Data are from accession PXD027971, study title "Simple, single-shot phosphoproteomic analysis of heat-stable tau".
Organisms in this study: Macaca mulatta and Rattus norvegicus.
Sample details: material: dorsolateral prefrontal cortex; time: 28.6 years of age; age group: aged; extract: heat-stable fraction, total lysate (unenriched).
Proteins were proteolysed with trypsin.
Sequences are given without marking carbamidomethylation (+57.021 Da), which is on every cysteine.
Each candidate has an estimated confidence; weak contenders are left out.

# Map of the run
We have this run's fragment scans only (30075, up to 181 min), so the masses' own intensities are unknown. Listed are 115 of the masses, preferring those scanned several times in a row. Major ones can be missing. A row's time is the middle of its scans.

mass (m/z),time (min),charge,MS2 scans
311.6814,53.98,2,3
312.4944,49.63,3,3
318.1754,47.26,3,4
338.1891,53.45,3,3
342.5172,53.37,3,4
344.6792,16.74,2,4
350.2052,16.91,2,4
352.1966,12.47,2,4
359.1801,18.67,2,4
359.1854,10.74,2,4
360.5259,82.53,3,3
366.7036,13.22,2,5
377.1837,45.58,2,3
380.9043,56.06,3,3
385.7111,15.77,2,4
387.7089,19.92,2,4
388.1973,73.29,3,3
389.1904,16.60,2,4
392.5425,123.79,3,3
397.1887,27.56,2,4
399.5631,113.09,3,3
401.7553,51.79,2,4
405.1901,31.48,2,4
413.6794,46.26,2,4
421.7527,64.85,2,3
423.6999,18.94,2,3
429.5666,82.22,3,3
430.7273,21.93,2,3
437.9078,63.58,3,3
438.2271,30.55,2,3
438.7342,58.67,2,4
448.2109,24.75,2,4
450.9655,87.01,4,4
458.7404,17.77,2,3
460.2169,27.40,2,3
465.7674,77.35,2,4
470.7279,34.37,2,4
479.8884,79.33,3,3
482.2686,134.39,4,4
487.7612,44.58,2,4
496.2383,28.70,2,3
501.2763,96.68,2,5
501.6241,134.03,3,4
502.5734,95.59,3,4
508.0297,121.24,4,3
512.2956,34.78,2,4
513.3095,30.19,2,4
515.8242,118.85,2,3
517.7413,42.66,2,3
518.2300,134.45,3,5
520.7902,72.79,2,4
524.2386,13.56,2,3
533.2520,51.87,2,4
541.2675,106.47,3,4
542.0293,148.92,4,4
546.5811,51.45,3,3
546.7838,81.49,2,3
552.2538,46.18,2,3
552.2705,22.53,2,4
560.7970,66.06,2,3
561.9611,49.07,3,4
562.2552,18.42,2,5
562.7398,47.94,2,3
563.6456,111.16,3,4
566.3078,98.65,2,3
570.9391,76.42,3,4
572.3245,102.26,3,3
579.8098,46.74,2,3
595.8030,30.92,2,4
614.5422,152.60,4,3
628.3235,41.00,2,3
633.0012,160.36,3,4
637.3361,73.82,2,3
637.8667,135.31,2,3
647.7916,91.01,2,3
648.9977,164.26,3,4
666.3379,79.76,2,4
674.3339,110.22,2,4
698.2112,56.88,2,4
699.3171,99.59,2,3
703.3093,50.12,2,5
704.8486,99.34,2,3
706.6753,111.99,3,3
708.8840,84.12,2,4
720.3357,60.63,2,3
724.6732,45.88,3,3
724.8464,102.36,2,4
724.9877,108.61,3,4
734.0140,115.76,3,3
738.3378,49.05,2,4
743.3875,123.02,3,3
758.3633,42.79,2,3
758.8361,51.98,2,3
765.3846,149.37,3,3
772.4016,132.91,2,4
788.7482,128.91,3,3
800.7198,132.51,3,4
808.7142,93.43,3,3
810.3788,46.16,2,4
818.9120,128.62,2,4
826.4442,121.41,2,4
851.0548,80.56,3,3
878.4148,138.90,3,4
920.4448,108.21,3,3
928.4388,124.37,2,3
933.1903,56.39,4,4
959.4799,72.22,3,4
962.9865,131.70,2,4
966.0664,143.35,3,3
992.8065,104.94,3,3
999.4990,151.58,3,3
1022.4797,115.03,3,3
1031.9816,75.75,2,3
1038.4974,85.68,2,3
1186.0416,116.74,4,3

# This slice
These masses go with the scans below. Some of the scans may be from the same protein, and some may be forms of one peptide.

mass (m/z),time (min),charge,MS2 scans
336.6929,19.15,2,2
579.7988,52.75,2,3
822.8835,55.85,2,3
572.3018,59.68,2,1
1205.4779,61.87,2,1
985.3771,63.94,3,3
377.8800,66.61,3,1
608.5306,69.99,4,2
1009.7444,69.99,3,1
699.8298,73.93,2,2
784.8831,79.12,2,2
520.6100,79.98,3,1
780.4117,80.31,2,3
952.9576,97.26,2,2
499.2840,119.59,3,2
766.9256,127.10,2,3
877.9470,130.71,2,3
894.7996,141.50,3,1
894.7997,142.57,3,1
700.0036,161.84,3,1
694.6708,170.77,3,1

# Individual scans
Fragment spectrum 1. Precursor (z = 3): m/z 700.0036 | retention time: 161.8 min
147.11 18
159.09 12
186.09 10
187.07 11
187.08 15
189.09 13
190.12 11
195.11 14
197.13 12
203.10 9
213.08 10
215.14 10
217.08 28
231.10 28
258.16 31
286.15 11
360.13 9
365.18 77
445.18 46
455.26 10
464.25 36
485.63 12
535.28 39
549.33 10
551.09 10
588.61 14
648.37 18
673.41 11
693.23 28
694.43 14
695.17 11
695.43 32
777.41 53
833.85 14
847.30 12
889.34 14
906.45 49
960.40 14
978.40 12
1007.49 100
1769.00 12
Ranked matches:
1) SEM(ox)EEALTAITEELAVSMK (confidence 99%)
Ion assignments:
y9 1007.49
y3 365.18
y7 777.41
y8 906.45
y5 535.28
y4 464.25
b6 693.23
b2 217.08
TE internal 231.10
y1 147.11
y6 648.37
b8-H2O 889.34
a2 189.09
b9 978.40
LT-H2O internal 197.13
LT internal 215.14
TE-H2O internal 213.08
TE-CO internal 203.10
TEE internal 360.13

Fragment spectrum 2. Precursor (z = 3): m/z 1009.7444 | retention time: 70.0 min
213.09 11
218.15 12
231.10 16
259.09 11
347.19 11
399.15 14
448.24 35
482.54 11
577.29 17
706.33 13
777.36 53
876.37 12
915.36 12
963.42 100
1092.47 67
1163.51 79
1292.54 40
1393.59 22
Ranked matches:
1) EGSSEKEEGEQEEGETEAEGEAEETEAK (confidence 90%)
Ion assignments:
y9 963.42
y11 1163.51
y10 1092.47
y7 777.36
y12 1292.54
y4 448.24
y13 1393.59
y5 577.29
ET internal 231.10
y6 706.33
y2 218.15
b8 876.37
b9-H2O 915.36
EE internal 259.09
ET-H2O internal 213.09
y3 347.19

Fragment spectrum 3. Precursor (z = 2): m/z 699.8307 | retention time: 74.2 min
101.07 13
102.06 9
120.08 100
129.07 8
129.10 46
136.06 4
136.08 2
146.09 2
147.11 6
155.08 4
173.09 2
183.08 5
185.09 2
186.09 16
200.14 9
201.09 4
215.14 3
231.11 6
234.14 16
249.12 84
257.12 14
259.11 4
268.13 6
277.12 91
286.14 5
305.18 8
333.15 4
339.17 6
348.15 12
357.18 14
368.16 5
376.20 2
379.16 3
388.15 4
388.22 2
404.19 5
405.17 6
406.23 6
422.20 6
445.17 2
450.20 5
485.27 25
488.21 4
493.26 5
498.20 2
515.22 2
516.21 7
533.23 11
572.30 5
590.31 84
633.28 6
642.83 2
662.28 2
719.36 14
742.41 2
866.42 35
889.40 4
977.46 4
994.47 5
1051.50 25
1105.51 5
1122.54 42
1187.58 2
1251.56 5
Ranked matches:
1) FEAGQFEPSTAKS (confidence 99%)
Ion assignments:
immonium F 120.08
b2 277.12
a2 249.12
y6 590.31
y11 1122.54
y8 866.42
PSTAK internal 485.27
y10 1051.50
y2 234.14
y7 719.36
AGQ internal 257.12
PSTA internal 357.18
immonium Q 101.07
b3 348.15
b5 533.23
AK internal 200.14
immonium E 102.06
y3 305.18
AG internal 129.07
b5-NH3 516.21
PST-H2O internal 268.13
y4 406.23
b4 405.17
y6-H2O 572.30
AGQF internal 404.19
y11-NH3 1105.51
PST internal 286.14
EA-H2O internal 183.08
y5 493.26
TA-H2O internal 155.08
EA internal 201.09
y9-NH3 977.46
b2-H2O 259.11
GQF internal 333.15
y4-H2O 388.22
b5-H2O 515.22
PS internal 185.09
TA internal 173.09

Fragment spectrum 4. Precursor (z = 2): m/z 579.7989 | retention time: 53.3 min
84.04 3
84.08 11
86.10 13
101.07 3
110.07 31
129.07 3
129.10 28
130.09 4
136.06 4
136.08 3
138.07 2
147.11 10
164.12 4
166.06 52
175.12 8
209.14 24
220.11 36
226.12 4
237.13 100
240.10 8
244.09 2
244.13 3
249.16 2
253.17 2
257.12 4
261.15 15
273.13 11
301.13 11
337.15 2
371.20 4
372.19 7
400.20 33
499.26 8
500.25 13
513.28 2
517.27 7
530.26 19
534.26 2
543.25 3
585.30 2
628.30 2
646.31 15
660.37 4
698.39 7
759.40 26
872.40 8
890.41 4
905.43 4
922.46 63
Ranked matches:
1) VHYLEQQNK (confidence 99%)
Ion assignments:
b2 237.13
y7 922.46
b3 400.20
immonium H 110.07
y1-H2O 129.10
y6 759.40
a2 209.14
y8++ 530.26
y2 261.15
y5 646.31
immonium L/I 86.10
y4-NH3 500.25
HY-CO internal 273.13
immonium K-NH3 84.08
HY internal 301.13
y1 147.11
y4-H2O 499.26
y3-NH3 372.19
y4 517.27
y7-NH3 905.43
y3-H2O 371.20
y1-NH3 130.09
QQ internal 257.12
immonium Y 136.08
HYLE internal 543.25
immonium E-H2O 84.04
immonium Q 101.07
y2-NH3 244.13
b4 513.28

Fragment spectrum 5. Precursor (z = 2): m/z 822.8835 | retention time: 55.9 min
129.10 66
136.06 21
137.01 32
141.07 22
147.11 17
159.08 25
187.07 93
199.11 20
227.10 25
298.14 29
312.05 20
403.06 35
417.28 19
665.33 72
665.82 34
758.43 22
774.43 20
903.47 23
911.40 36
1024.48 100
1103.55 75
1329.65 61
Ranked matches:
1) GEEPEAEEEEVAAKK (confidence 99%)
Ion assignments:
b2 187.07
y10 1103.55
y12++ 665.33
y1-H2O 129.10
y12 1329.65
PEA internal 298.14
EP internal 227.10
a2 159.08
y8 903.47
y7 774.43
EP-CO internal 199.11
y4 417.28
y1 147.11

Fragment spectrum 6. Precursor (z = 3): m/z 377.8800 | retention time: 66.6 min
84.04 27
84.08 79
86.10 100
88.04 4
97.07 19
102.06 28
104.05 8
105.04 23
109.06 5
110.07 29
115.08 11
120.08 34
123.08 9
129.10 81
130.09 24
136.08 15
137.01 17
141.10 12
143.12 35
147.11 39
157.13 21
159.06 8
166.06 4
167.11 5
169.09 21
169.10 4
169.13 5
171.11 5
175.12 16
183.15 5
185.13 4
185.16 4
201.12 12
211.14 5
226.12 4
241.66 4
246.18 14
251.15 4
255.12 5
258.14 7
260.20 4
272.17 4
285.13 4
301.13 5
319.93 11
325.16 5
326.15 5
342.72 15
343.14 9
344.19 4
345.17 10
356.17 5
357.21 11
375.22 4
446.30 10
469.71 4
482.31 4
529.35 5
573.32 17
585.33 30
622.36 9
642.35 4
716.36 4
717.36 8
Ranked matches:
1) KDIEEASLVK (confidence 90%)
Ion assignments:
immonium L/I 86.10
y1-H2O 129.10
immonium K-NH3 84.08
y1 147.11
immonium E 102.06
immonium E-H2O 84.04
y1-NH3 130.09
y2 246.18
b3 357.21
y4 446.30
immonium D 88.04
b2-H2O 226.12

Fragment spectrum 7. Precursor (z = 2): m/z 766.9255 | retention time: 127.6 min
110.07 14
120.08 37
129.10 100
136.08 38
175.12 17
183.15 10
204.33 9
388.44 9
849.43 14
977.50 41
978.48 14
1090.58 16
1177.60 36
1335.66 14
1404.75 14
Ranked matches:
1) KVQSLQDEVAFLR (confidence 99%)
Ion assignments:
y8 977.50
immonium F 120.08
y10 1177.60
y1 175.12
y9 1090.58
y7 849.43
y12 1404.75

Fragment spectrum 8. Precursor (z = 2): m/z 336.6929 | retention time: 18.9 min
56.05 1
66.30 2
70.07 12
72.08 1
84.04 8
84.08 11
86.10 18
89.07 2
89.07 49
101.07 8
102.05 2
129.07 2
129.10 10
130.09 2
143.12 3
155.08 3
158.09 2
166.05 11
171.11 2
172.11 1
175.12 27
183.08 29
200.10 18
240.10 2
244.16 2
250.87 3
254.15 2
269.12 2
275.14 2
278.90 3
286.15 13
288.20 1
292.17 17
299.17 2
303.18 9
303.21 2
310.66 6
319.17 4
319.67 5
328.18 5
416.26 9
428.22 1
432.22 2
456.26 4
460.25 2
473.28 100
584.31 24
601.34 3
Ranked matches: no reliable match

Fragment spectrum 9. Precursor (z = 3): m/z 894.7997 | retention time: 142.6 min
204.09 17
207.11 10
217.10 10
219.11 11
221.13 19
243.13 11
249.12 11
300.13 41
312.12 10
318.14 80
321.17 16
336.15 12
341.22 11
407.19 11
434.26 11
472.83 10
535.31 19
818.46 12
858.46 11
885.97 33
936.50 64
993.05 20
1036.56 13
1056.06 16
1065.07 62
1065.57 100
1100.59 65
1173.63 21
Ranked matches:
1) FSTFAGSITGPLYTHRQPSVTISSK (confidence 90%)
Ion assignments:
y20++ iso1 1065.57
b3-H2O 318.14
y21++ 1100.59
y17++ 936.50
y20++ 1065.07
y16++ 885.97
y18++ 993.05
TF-CO internal 221.13
y5 535.31
y20-H2O++ 1056.06
y3 321.17
y19++ 1036.56
b3 336.15
y8 818.46
y4 434.26
TF internal 249.12
STFA internal 407.19
FA internal 219.11
a2 207.11
b2-H2O 217.10

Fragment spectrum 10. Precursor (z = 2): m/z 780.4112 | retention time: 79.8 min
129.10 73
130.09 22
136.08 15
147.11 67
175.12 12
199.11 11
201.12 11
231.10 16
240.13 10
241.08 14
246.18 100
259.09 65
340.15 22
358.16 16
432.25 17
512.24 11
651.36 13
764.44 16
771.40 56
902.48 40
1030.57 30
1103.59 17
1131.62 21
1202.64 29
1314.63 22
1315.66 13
Ranked matches:
1) EEVATKEELVADVK (confidence 99%)
Ion assignments:
y2 246.18
y1-H2O 129.10
y1 147.11
b2 259.09
precursor-H2O++ 771.40
y8 902.48
y9 1030.57
b3-H2O 340.15
y1-NH3 130.09
b12 1314.63
y10 1131.62
y4 432.25
a2 231.10
b3 358.16
b2-H2O 241.08
y12++ 651.36
b5-H2O 512.24

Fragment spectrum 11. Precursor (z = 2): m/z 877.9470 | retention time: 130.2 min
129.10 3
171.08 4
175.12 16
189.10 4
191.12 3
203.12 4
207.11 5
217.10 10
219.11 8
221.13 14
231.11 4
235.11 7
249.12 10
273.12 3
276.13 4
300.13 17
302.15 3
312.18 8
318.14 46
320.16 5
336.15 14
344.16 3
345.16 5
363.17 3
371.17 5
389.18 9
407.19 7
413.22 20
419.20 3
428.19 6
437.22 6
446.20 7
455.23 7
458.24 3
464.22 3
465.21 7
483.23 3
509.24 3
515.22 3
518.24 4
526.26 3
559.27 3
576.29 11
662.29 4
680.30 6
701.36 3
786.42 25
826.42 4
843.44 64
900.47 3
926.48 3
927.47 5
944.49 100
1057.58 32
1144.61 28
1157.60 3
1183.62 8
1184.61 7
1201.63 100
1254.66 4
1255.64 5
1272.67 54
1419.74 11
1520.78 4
Ranked matches:
1) FSTFAGSITGPLYTHR (confidence 99%)
Ion assignments:
y11 1201.63
y8 944.49
y7 843.44
y12 1272.67
b3-H2O 318.14
y9 1057.58
y10 1144.61
y6 786.42
y3 413.22
y1 175.12
TF-CO internal 221.13
b3 336.15
y4 576.29
y13 1419.74
b2-H2O 217.10
TF internal 249.12
y11-H2O 1183.62
FA internal 219.11
y2 312.18
b2 235.11
b4-H2O 465.21
a4 455.23
STFA internal 407.19
y11-NH3 1184.61
b7-H2O 680.30
y8-NH3 927.47
a2 207.11
y12-NH3 1255.64
TFA internal 320.16
FAG internal 276.13
y14 1520.78
y12-H2O 1254.66
y7-NH3 826.42
TF-H2O internal 231.11
FA-CO internal 191.12
FAGS internal 363.17
y8-H2O 926.48
b4 483.23
TFA-H2O internal 302.15
y13-H2O++ 701.36

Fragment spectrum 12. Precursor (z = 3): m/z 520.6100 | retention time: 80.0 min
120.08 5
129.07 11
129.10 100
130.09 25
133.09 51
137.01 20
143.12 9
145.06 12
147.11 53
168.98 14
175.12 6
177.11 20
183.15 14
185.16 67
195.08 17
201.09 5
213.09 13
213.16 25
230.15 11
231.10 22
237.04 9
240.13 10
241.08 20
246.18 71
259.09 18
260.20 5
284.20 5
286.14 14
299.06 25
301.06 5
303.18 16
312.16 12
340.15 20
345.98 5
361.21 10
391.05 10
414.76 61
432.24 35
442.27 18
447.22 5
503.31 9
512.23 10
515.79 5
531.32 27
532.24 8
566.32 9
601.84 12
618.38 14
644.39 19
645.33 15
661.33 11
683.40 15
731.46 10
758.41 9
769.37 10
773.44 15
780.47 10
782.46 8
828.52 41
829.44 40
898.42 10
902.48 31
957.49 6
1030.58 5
The same neutral mass as scan 10, at another charge and at about the same time. The peaks in common include scan 10's b2, y1, y2, y4, y8 and y9.
Ranked matches:
1) EEVATKEELVADVK (confidence 99%)
Ion assignments:
y1-H2O 129.10
y2 246.18
y1 147.11
y4 432.24
y8 902.48
y5 531.32
y1-NH3 130.09
a2 231.10
b2-H2O 241.08
b3-H2O 340.15
y6 644.39
b2 259.09
y7 773.44
VAD internal 286.14
y11++ 601.84
b8-H2O 898.42
y3 361.21
b7-H2O 769.37
b5-H2O 512.23
y10++ 566.32
y9++ 515.79
y9 1030.58
Probable co-eluting peptide: VIALINDQR/2 at m/z 521.31, with y1 175.12, b2 213.16, b3 284.20, y2 303.18, y4 532.24, y5 645.33, y6 758.41

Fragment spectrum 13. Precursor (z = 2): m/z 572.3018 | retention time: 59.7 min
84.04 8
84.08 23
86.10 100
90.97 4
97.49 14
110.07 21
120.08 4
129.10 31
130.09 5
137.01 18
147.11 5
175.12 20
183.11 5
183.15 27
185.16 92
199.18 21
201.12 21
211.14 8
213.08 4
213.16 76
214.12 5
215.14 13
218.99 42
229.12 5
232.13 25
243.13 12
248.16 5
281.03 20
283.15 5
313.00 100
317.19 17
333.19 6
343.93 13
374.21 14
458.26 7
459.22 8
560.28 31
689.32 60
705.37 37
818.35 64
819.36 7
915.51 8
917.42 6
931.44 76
Ranked matches:
1) VLLEEGEAQR (confidence 99%)
Ion assignments:
immonium L/I 86.10
a2 185.16
y8 931.44
b2 213.16
y7 818.35
y6 689.32
y5 560.28
y1 175.12
y3 374.21
LE-CO internal 215.14
LE internal 243.13
immonium E-H2O 84.04

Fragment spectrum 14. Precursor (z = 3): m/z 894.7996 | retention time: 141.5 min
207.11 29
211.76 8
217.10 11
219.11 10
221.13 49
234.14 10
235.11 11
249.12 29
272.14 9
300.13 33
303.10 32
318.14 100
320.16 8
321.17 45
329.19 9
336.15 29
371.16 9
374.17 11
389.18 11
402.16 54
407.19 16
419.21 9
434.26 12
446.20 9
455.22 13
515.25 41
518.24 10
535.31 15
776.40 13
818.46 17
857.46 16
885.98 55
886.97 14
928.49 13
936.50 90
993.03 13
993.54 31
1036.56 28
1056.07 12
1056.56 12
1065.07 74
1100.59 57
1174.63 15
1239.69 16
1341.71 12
Same precursor as scan 9. Recurring here: scan 9's y5, y8, y16++, y17++, y18++, y19++, y20++ and y21++.
Ranked matches:
1) FSTFAGSITGPLYTHRQPSVTISSK (confidence 99%)
Ion assignments:
b3-H2O 318.14
y17++ 936.50
y20++ 1065.07
y21++ 1100.59
y16++ 885.98
TF-CO internal 221.13
y3 321.17
TF internal 249.12
b3 336.15
a2 207.11
y19++ 1036.56
y8 818.46
STFA internal 407.19
y11 1239.69
y15++ 857.46
y5 535.31
y18++ 993.03
y20-NH3++ 1056.56
y4 434.26
y20-H2O++ 1056.07
b2-H2O 217.10
b2 235.11
y2 234.14
FA internal 219.11
TFA internal 320.16

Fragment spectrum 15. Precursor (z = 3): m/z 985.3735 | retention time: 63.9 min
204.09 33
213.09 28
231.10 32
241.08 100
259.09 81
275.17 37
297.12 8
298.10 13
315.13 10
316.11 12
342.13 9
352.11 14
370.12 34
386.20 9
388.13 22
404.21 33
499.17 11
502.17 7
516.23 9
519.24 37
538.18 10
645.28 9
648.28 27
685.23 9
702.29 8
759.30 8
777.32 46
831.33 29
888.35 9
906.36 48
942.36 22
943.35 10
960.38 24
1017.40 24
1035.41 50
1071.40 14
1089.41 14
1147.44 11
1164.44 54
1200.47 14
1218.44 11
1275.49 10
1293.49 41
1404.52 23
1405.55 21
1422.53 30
Ranked matches:
1) EEEEGEKEEEEGQEEEEEEEDEGAK (confidence 99%)
Ion assignments:
b2-H2O 241.08
b2 259.09
y10 1164.44
y9 1035.41
y8 906.36
y7 777.32
y11 1293.49
y5 519.24
y3 275.17
b3-H2O 370.12
y4 404.21
a2 231.10
y12 1422.53
b7 831.33
y6 648.28
y9-H2O 1017.40
b8 960.38
b12 1404.52
b8-H2O 942.36
b3 388.13
b9-H2O 1071.40
b9 1089.41
EEG-H2O internal 298.10
EEG internal 316.11
b4-H2O 499.17
b20++ 1218.44
EGQ internal 315.13
b8-NH3 943.35
y11-H2O 1275.49
y4-H2O 386.20
y8-H2O 888.35
b6-H2O 685.23
EKEE internal 516.23
EGQ-H2O internal 297.12

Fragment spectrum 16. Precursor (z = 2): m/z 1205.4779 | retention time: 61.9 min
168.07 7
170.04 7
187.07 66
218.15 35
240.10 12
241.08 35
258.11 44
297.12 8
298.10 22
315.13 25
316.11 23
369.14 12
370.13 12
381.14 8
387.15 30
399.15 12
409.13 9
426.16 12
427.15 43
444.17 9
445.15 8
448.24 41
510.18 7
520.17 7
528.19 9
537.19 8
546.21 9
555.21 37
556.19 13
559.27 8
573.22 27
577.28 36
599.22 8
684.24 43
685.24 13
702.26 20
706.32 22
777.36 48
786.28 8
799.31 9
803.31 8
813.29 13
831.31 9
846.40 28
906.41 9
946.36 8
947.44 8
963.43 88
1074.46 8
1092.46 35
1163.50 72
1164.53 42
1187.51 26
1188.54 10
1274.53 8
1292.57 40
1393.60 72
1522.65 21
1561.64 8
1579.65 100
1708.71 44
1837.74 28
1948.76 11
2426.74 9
Relative to scan 2, this peptide measures about 617.27 Da lighter. Shared peaks include that scan's y4, y5, y6, y7, y9, y10, y11 and y13.
Ranked matches:
1) EEGEQEEGETEAEGEAEETEAK (confidence 99%)
Ion assignments:
y15 1579.65
y9 963.43
y13 1393.60
y11 1163.50
EG internal 187.07
y7 777.36
EQ internal 258.11
y16 1708.71
b4-H2O 427.15
b6-H2O 684.24
y4 448.24
b5-H2O 555.21
y5 577.28
b2-H2O 241.08
y2 218.15
y10 1092.46
EQE internal 387.15
y17 1837.74
b5 573.22
GEQ internal 315.13
b3 316.11
y6 706.32
b3-H2O 298.10
y14 1522.65
b6 702.26
b5-NH3 556.19
b7-H2O 813.29
b6-NH3 685.24
EQE-H2O internal 369.14
EQ-H2O internal 240.10
y18-NH3 1948.76
EGEQ internal 444.17
y8 906.41
y15-H2O 1561.64
y10-H2O 1074.46
y12-H2O 1274.53
b4 445.15
GEQ-H2O internal 297.12
y5-H2O 559.27

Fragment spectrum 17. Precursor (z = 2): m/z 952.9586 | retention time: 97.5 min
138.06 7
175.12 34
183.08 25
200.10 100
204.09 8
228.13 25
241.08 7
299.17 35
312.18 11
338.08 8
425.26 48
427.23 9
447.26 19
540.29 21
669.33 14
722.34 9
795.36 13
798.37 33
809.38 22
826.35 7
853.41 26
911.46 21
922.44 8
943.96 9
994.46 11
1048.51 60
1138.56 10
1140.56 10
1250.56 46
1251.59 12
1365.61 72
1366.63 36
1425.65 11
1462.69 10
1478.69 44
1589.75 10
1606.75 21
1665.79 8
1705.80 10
Ranked matches:
1) AQVQLDSDHLEEDIHR (confidence 99%)
Ion assignments:
b2 200.10
y8 1048.51
y3 425.26
y10 1250.56
y12 1478.69
b3 299.17
y1 175.12
y6 798.37
y14++ 853.41
b2-NH3 183.08
QV internal 228.13
y4 540.29
y13 1606.75
y7 911.46
y5 669.33
y13-NH3++ 795.36
b9 994.46
y2 312.18
y14 1705.80
precursor-H2O++ 943.96
b4 427.23

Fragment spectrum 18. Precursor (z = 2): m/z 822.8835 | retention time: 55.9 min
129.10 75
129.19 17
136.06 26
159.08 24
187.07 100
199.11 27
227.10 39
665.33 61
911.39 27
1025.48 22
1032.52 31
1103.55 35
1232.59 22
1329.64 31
Same precursor as scan 5 and at about the same time. Recurring here: scan 5's b2, y10, y12 and y12++.
Ranked matches:
1) GEEPEAEEEEVAAKK (confidence 90%)
Ion assignments:
b2 187.07
y1-H2O 129.10
y12++ 665.33
EP internal 227.10
y10 1103.55
y9 1032.52
y12 1329.64
EP-CO internal 199.11
a2 159.08
y11 1232.59

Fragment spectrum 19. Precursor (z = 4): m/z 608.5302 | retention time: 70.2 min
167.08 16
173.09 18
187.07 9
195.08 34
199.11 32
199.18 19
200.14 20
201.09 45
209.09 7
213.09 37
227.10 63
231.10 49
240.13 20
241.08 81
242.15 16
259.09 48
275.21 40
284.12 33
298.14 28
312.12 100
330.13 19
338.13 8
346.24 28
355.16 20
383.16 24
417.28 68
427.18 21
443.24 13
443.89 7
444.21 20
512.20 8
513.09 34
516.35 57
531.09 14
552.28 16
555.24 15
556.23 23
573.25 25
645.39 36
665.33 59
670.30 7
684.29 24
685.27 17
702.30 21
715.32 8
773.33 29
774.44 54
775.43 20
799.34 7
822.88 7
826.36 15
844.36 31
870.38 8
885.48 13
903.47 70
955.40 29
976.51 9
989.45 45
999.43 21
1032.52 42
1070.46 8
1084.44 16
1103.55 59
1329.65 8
Relative to scan 5, the neutral mass is about 786.34 Da heavier. Recurring here: that scan's y4, y7, y8, y10, y12 and y12++.
Ranked matches:
1) EEAAEEKGEEPEAEEEEVAAKK (confidence 99%)
Ion assignments:
b3-H2O 312.12
b2-H2O 241.08
y8 903.47
y4 417.28
EP internal 227.10
y10 1103.55
y12++ 665.33
y5 516.35
y7 774.44
a2 231.10
b2 259.09
EA internal 201.09
y9 1032.52
y2 275.21
y6 645.39
EP-CO internal 199.11
b8 844.36
b9-H2O 955.40
PEA internal 298.14
y3 346.24
b4-H2O 383.16
EPEA internal 427.18
AK internal 200.14
EEKG internal 444.21
b3 330.13
EA-CO internal 173.09
VAA internal 242.15
b10-H2O 1084.44
y10++ 552.28
y8-H2O++ 443.24
GE internal 187.07
b5-H2O 512.20
y12 1329.65
EP-H2O internal 209.09
y12+++ 443.89
y15++ 822.88

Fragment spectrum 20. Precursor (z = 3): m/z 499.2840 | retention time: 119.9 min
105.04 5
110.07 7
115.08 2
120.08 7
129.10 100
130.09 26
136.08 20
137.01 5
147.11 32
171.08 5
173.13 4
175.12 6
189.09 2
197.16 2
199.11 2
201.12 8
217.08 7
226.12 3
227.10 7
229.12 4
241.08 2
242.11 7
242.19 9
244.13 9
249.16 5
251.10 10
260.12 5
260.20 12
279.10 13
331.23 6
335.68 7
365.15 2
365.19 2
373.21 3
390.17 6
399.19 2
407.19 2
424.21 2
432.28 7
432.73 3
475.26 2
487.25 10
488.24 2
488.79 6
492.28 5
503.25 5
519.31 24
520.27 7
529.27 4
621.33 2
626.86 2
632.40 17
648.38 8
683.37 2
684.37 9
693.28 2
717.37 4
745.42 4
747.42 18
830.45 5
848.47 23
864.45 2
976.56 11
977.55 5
Ranked matches:
1) KDYLKTDISTALK (confidence 99%)
Ion assignments:
y1-H2O 129.10
y1 147.11
y1-NH3 130.09
y5 519.31
y8 848.47
immonium Y 136.08
y7 747.42
y6 632.40
DY internal 279.10
y2 260.20
y9 976.56
DY-CO internal 251.10
y12++ 684.37
b2 244.13
y2-H2O 242.19
IS internal 201.12
b5 648.38
b2-NH3 227.10
b4 520.27
y4 432.28
TD internal 217.08
STA-H2O internal 242.11
y3 331.23
b3-NH3 390.17
y9++ 488.79
y8-H2O 830.45
a4 492.28
STA internal 260.12
ST-H2O internal 171.08
b4-NH3 503.25
IS-CO internal 173.13
DI internal 229.12
ISTA internal 373.21
b7++ 432.73
b2-H2O 226.12
b3 407.19
b7-NH3++ 424.21
b7 864.45
ST internal 189.09
y11++ 626.86

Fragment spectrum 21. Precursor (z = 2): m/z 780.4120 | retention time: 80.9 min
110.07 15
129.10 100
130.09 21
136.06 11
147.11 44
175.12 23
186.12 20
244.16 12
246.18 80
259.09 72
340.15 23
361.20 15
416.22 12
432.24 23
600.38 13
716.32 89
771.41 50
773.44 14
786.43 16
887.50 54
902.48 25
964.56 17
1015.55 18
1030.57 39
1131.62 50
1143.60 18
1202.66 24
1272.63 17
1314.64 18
The same neutral mass as scan 12, at another charge. Shared peaks include that scan's b2, y1, y2, y3, y4, y7, y8 and y9.
Ranked matches:
1) EEVATKEELVADVK (confidence 99%)
Ion assignments:
y1-H2O 129.10
y2 246.18
b2 259.09
precursor-H2O++ 771.41
y10 1131.62
y1 147.11
y9 1030.57
y8 902.48
y11 1202.66
y4 432.24
b3-H2O 340.15
y1-NH3 130.09
b12 1314.64
y3 361.20
y7 773.44

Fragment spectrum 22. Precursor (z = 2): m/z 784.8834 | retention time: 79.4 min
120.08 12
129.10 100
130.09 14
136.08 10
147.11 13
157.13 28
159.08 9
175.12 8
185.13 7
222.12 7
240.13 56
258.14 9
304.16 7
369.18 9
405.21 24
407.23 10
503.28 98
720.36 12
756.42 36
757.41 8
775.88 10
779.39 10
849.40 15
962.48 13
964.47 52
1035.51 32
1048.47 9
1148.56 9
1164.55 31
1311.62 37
Ranked matches:
1) EKFEAGQFEPSTAK (confidence 99%)
Ion assignments:
y1-H2O 129.10
y5 503.28
b2-H2O 240.13
y9 964.47
y12 1311.62
y10 1035.51
y11 1164.55
b3 405.21
y1-NH3 130.09
y1 147.11
y13++ 720.36
immonium F 120.08
precursor-H2O++ 775.88
y7 779.39
b2 258.14
b9-H2O 1048.47

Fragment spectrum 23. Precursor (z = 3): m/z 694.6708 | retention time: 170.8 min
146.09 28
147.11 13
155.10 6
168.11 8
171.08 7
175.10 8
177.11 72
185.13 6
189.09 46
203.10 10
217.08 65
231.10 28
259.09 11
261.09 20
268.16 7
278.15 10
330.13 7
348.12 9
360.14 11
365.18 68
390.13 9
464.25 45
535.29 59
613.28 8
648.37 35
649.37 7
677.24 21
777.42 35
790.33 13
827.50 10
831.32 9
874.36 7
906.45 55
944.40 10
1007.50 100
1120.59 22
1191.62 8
Against scan 1, the neutral mass is about 16.00 Da lighter. Shared peaks include scan 1's y1, y3, y4, y5, y6, y7, y8 and y9. Moved by the same mass: that scan's b6 to 677.24.
Ranked matches:
1) SEMEEALTAITEELAVSMK (confidence 99%)
Ion assignments:
y9 1007.50
y3 365.18
b2 217.08
y5 535.29
y8 906.45
a2 189.09
y4 464.25
y7 777.42
y6 648.37
TE internal 231.10
y10 1120.59
b6 677.24
EM internal 261.09
y1 147.11
b7 790.33
EE internal 259.09
TEE internal 360.14
b9-H2O 944.40
TE-CO internal 203.10
y2 278.15
EME internal 390.13
b3 348.12
y11 1191.62
EEA internal 330.13
AL internal 185.13

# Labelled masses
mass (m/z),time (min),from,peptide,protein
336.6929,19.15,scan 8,not assigned,-
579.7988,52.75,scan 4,VHYLEQQNK,NEFM
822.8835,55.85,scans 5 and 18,GEEPEAEEEEVAAKK,NEFM
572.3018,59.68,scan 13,VLLEEGEAQR,UBL4A
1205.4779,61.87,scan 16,EEGEQEEGETEAEGEAEETEAK,NEFM
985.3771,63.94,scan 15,EEEEGEKEEEEGQEEEEEEEDEGAK,NEFM
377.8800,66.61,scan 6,KDIEEASLVK,NEFM
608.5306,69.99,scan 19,EEAAEEKGEEPEAEEEEVAAKK,NEFM
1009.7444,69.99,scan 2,EGSSEKEEGEQEEGETEAEGEAEETEAK,NEFM
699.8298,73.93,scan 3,FEAGQFEPSTAKS,Cytochrome c oxidase assembly factor 6 homolog (A0A8J8YG66)
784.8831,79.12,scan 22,EKFEAGQFEPSTAK,Cytochrome c oxidase assembly factor 6 homolog (A0A8J8YG66)
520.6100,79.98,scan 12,EEVATKEELVADVK,NEFM
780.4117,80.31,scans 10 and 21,EEVATKEELVADVK,NEFM
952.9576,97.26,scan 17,AQVQLDSDHLEEDIHR,NEFM
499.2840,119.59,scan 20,KDYLKTDISTALK,NEFM
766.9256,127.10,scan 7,KVQSLQDEVAFLR,NEFM
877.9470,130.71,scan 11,FSTFAGSITGPLYTHR,NEFM
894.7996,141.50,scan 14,FSTFAGSITGPLYTHRQPSVTISSK,NEFM
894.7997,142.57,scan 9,FSTFAGSITGPLYTHRQPSVTISSK,NEFM
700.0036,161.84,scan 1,SEM(ox)EEALTAITEELAVSMK,NEFM
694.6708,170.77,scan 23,SEMEEALTAITEELAVSMK,NEFM

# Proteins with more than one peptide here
- Scans 1, 2, 4, 5, 6, 7, 9, 10, 11, 12, 14, 15, 16, 17, 18, 19, 20, 21 and 23: 14 peptides of Neurofilament medium polypeptide (NEFM, F6XT64). These scans cover residues 119-127, 169-184, 208-217, 223-235, 259-271, 412-436, 468-486, 490-511, 523-547, 559-586 and 596-609 of its 919 residues.
- Scans 3 and 22: 2 peptides of Cytochrome c oxidase assembly factor 6 homolog (EGK_02123, A0A8J8YG66). These scans cover residues 139-153 of its 153 residues.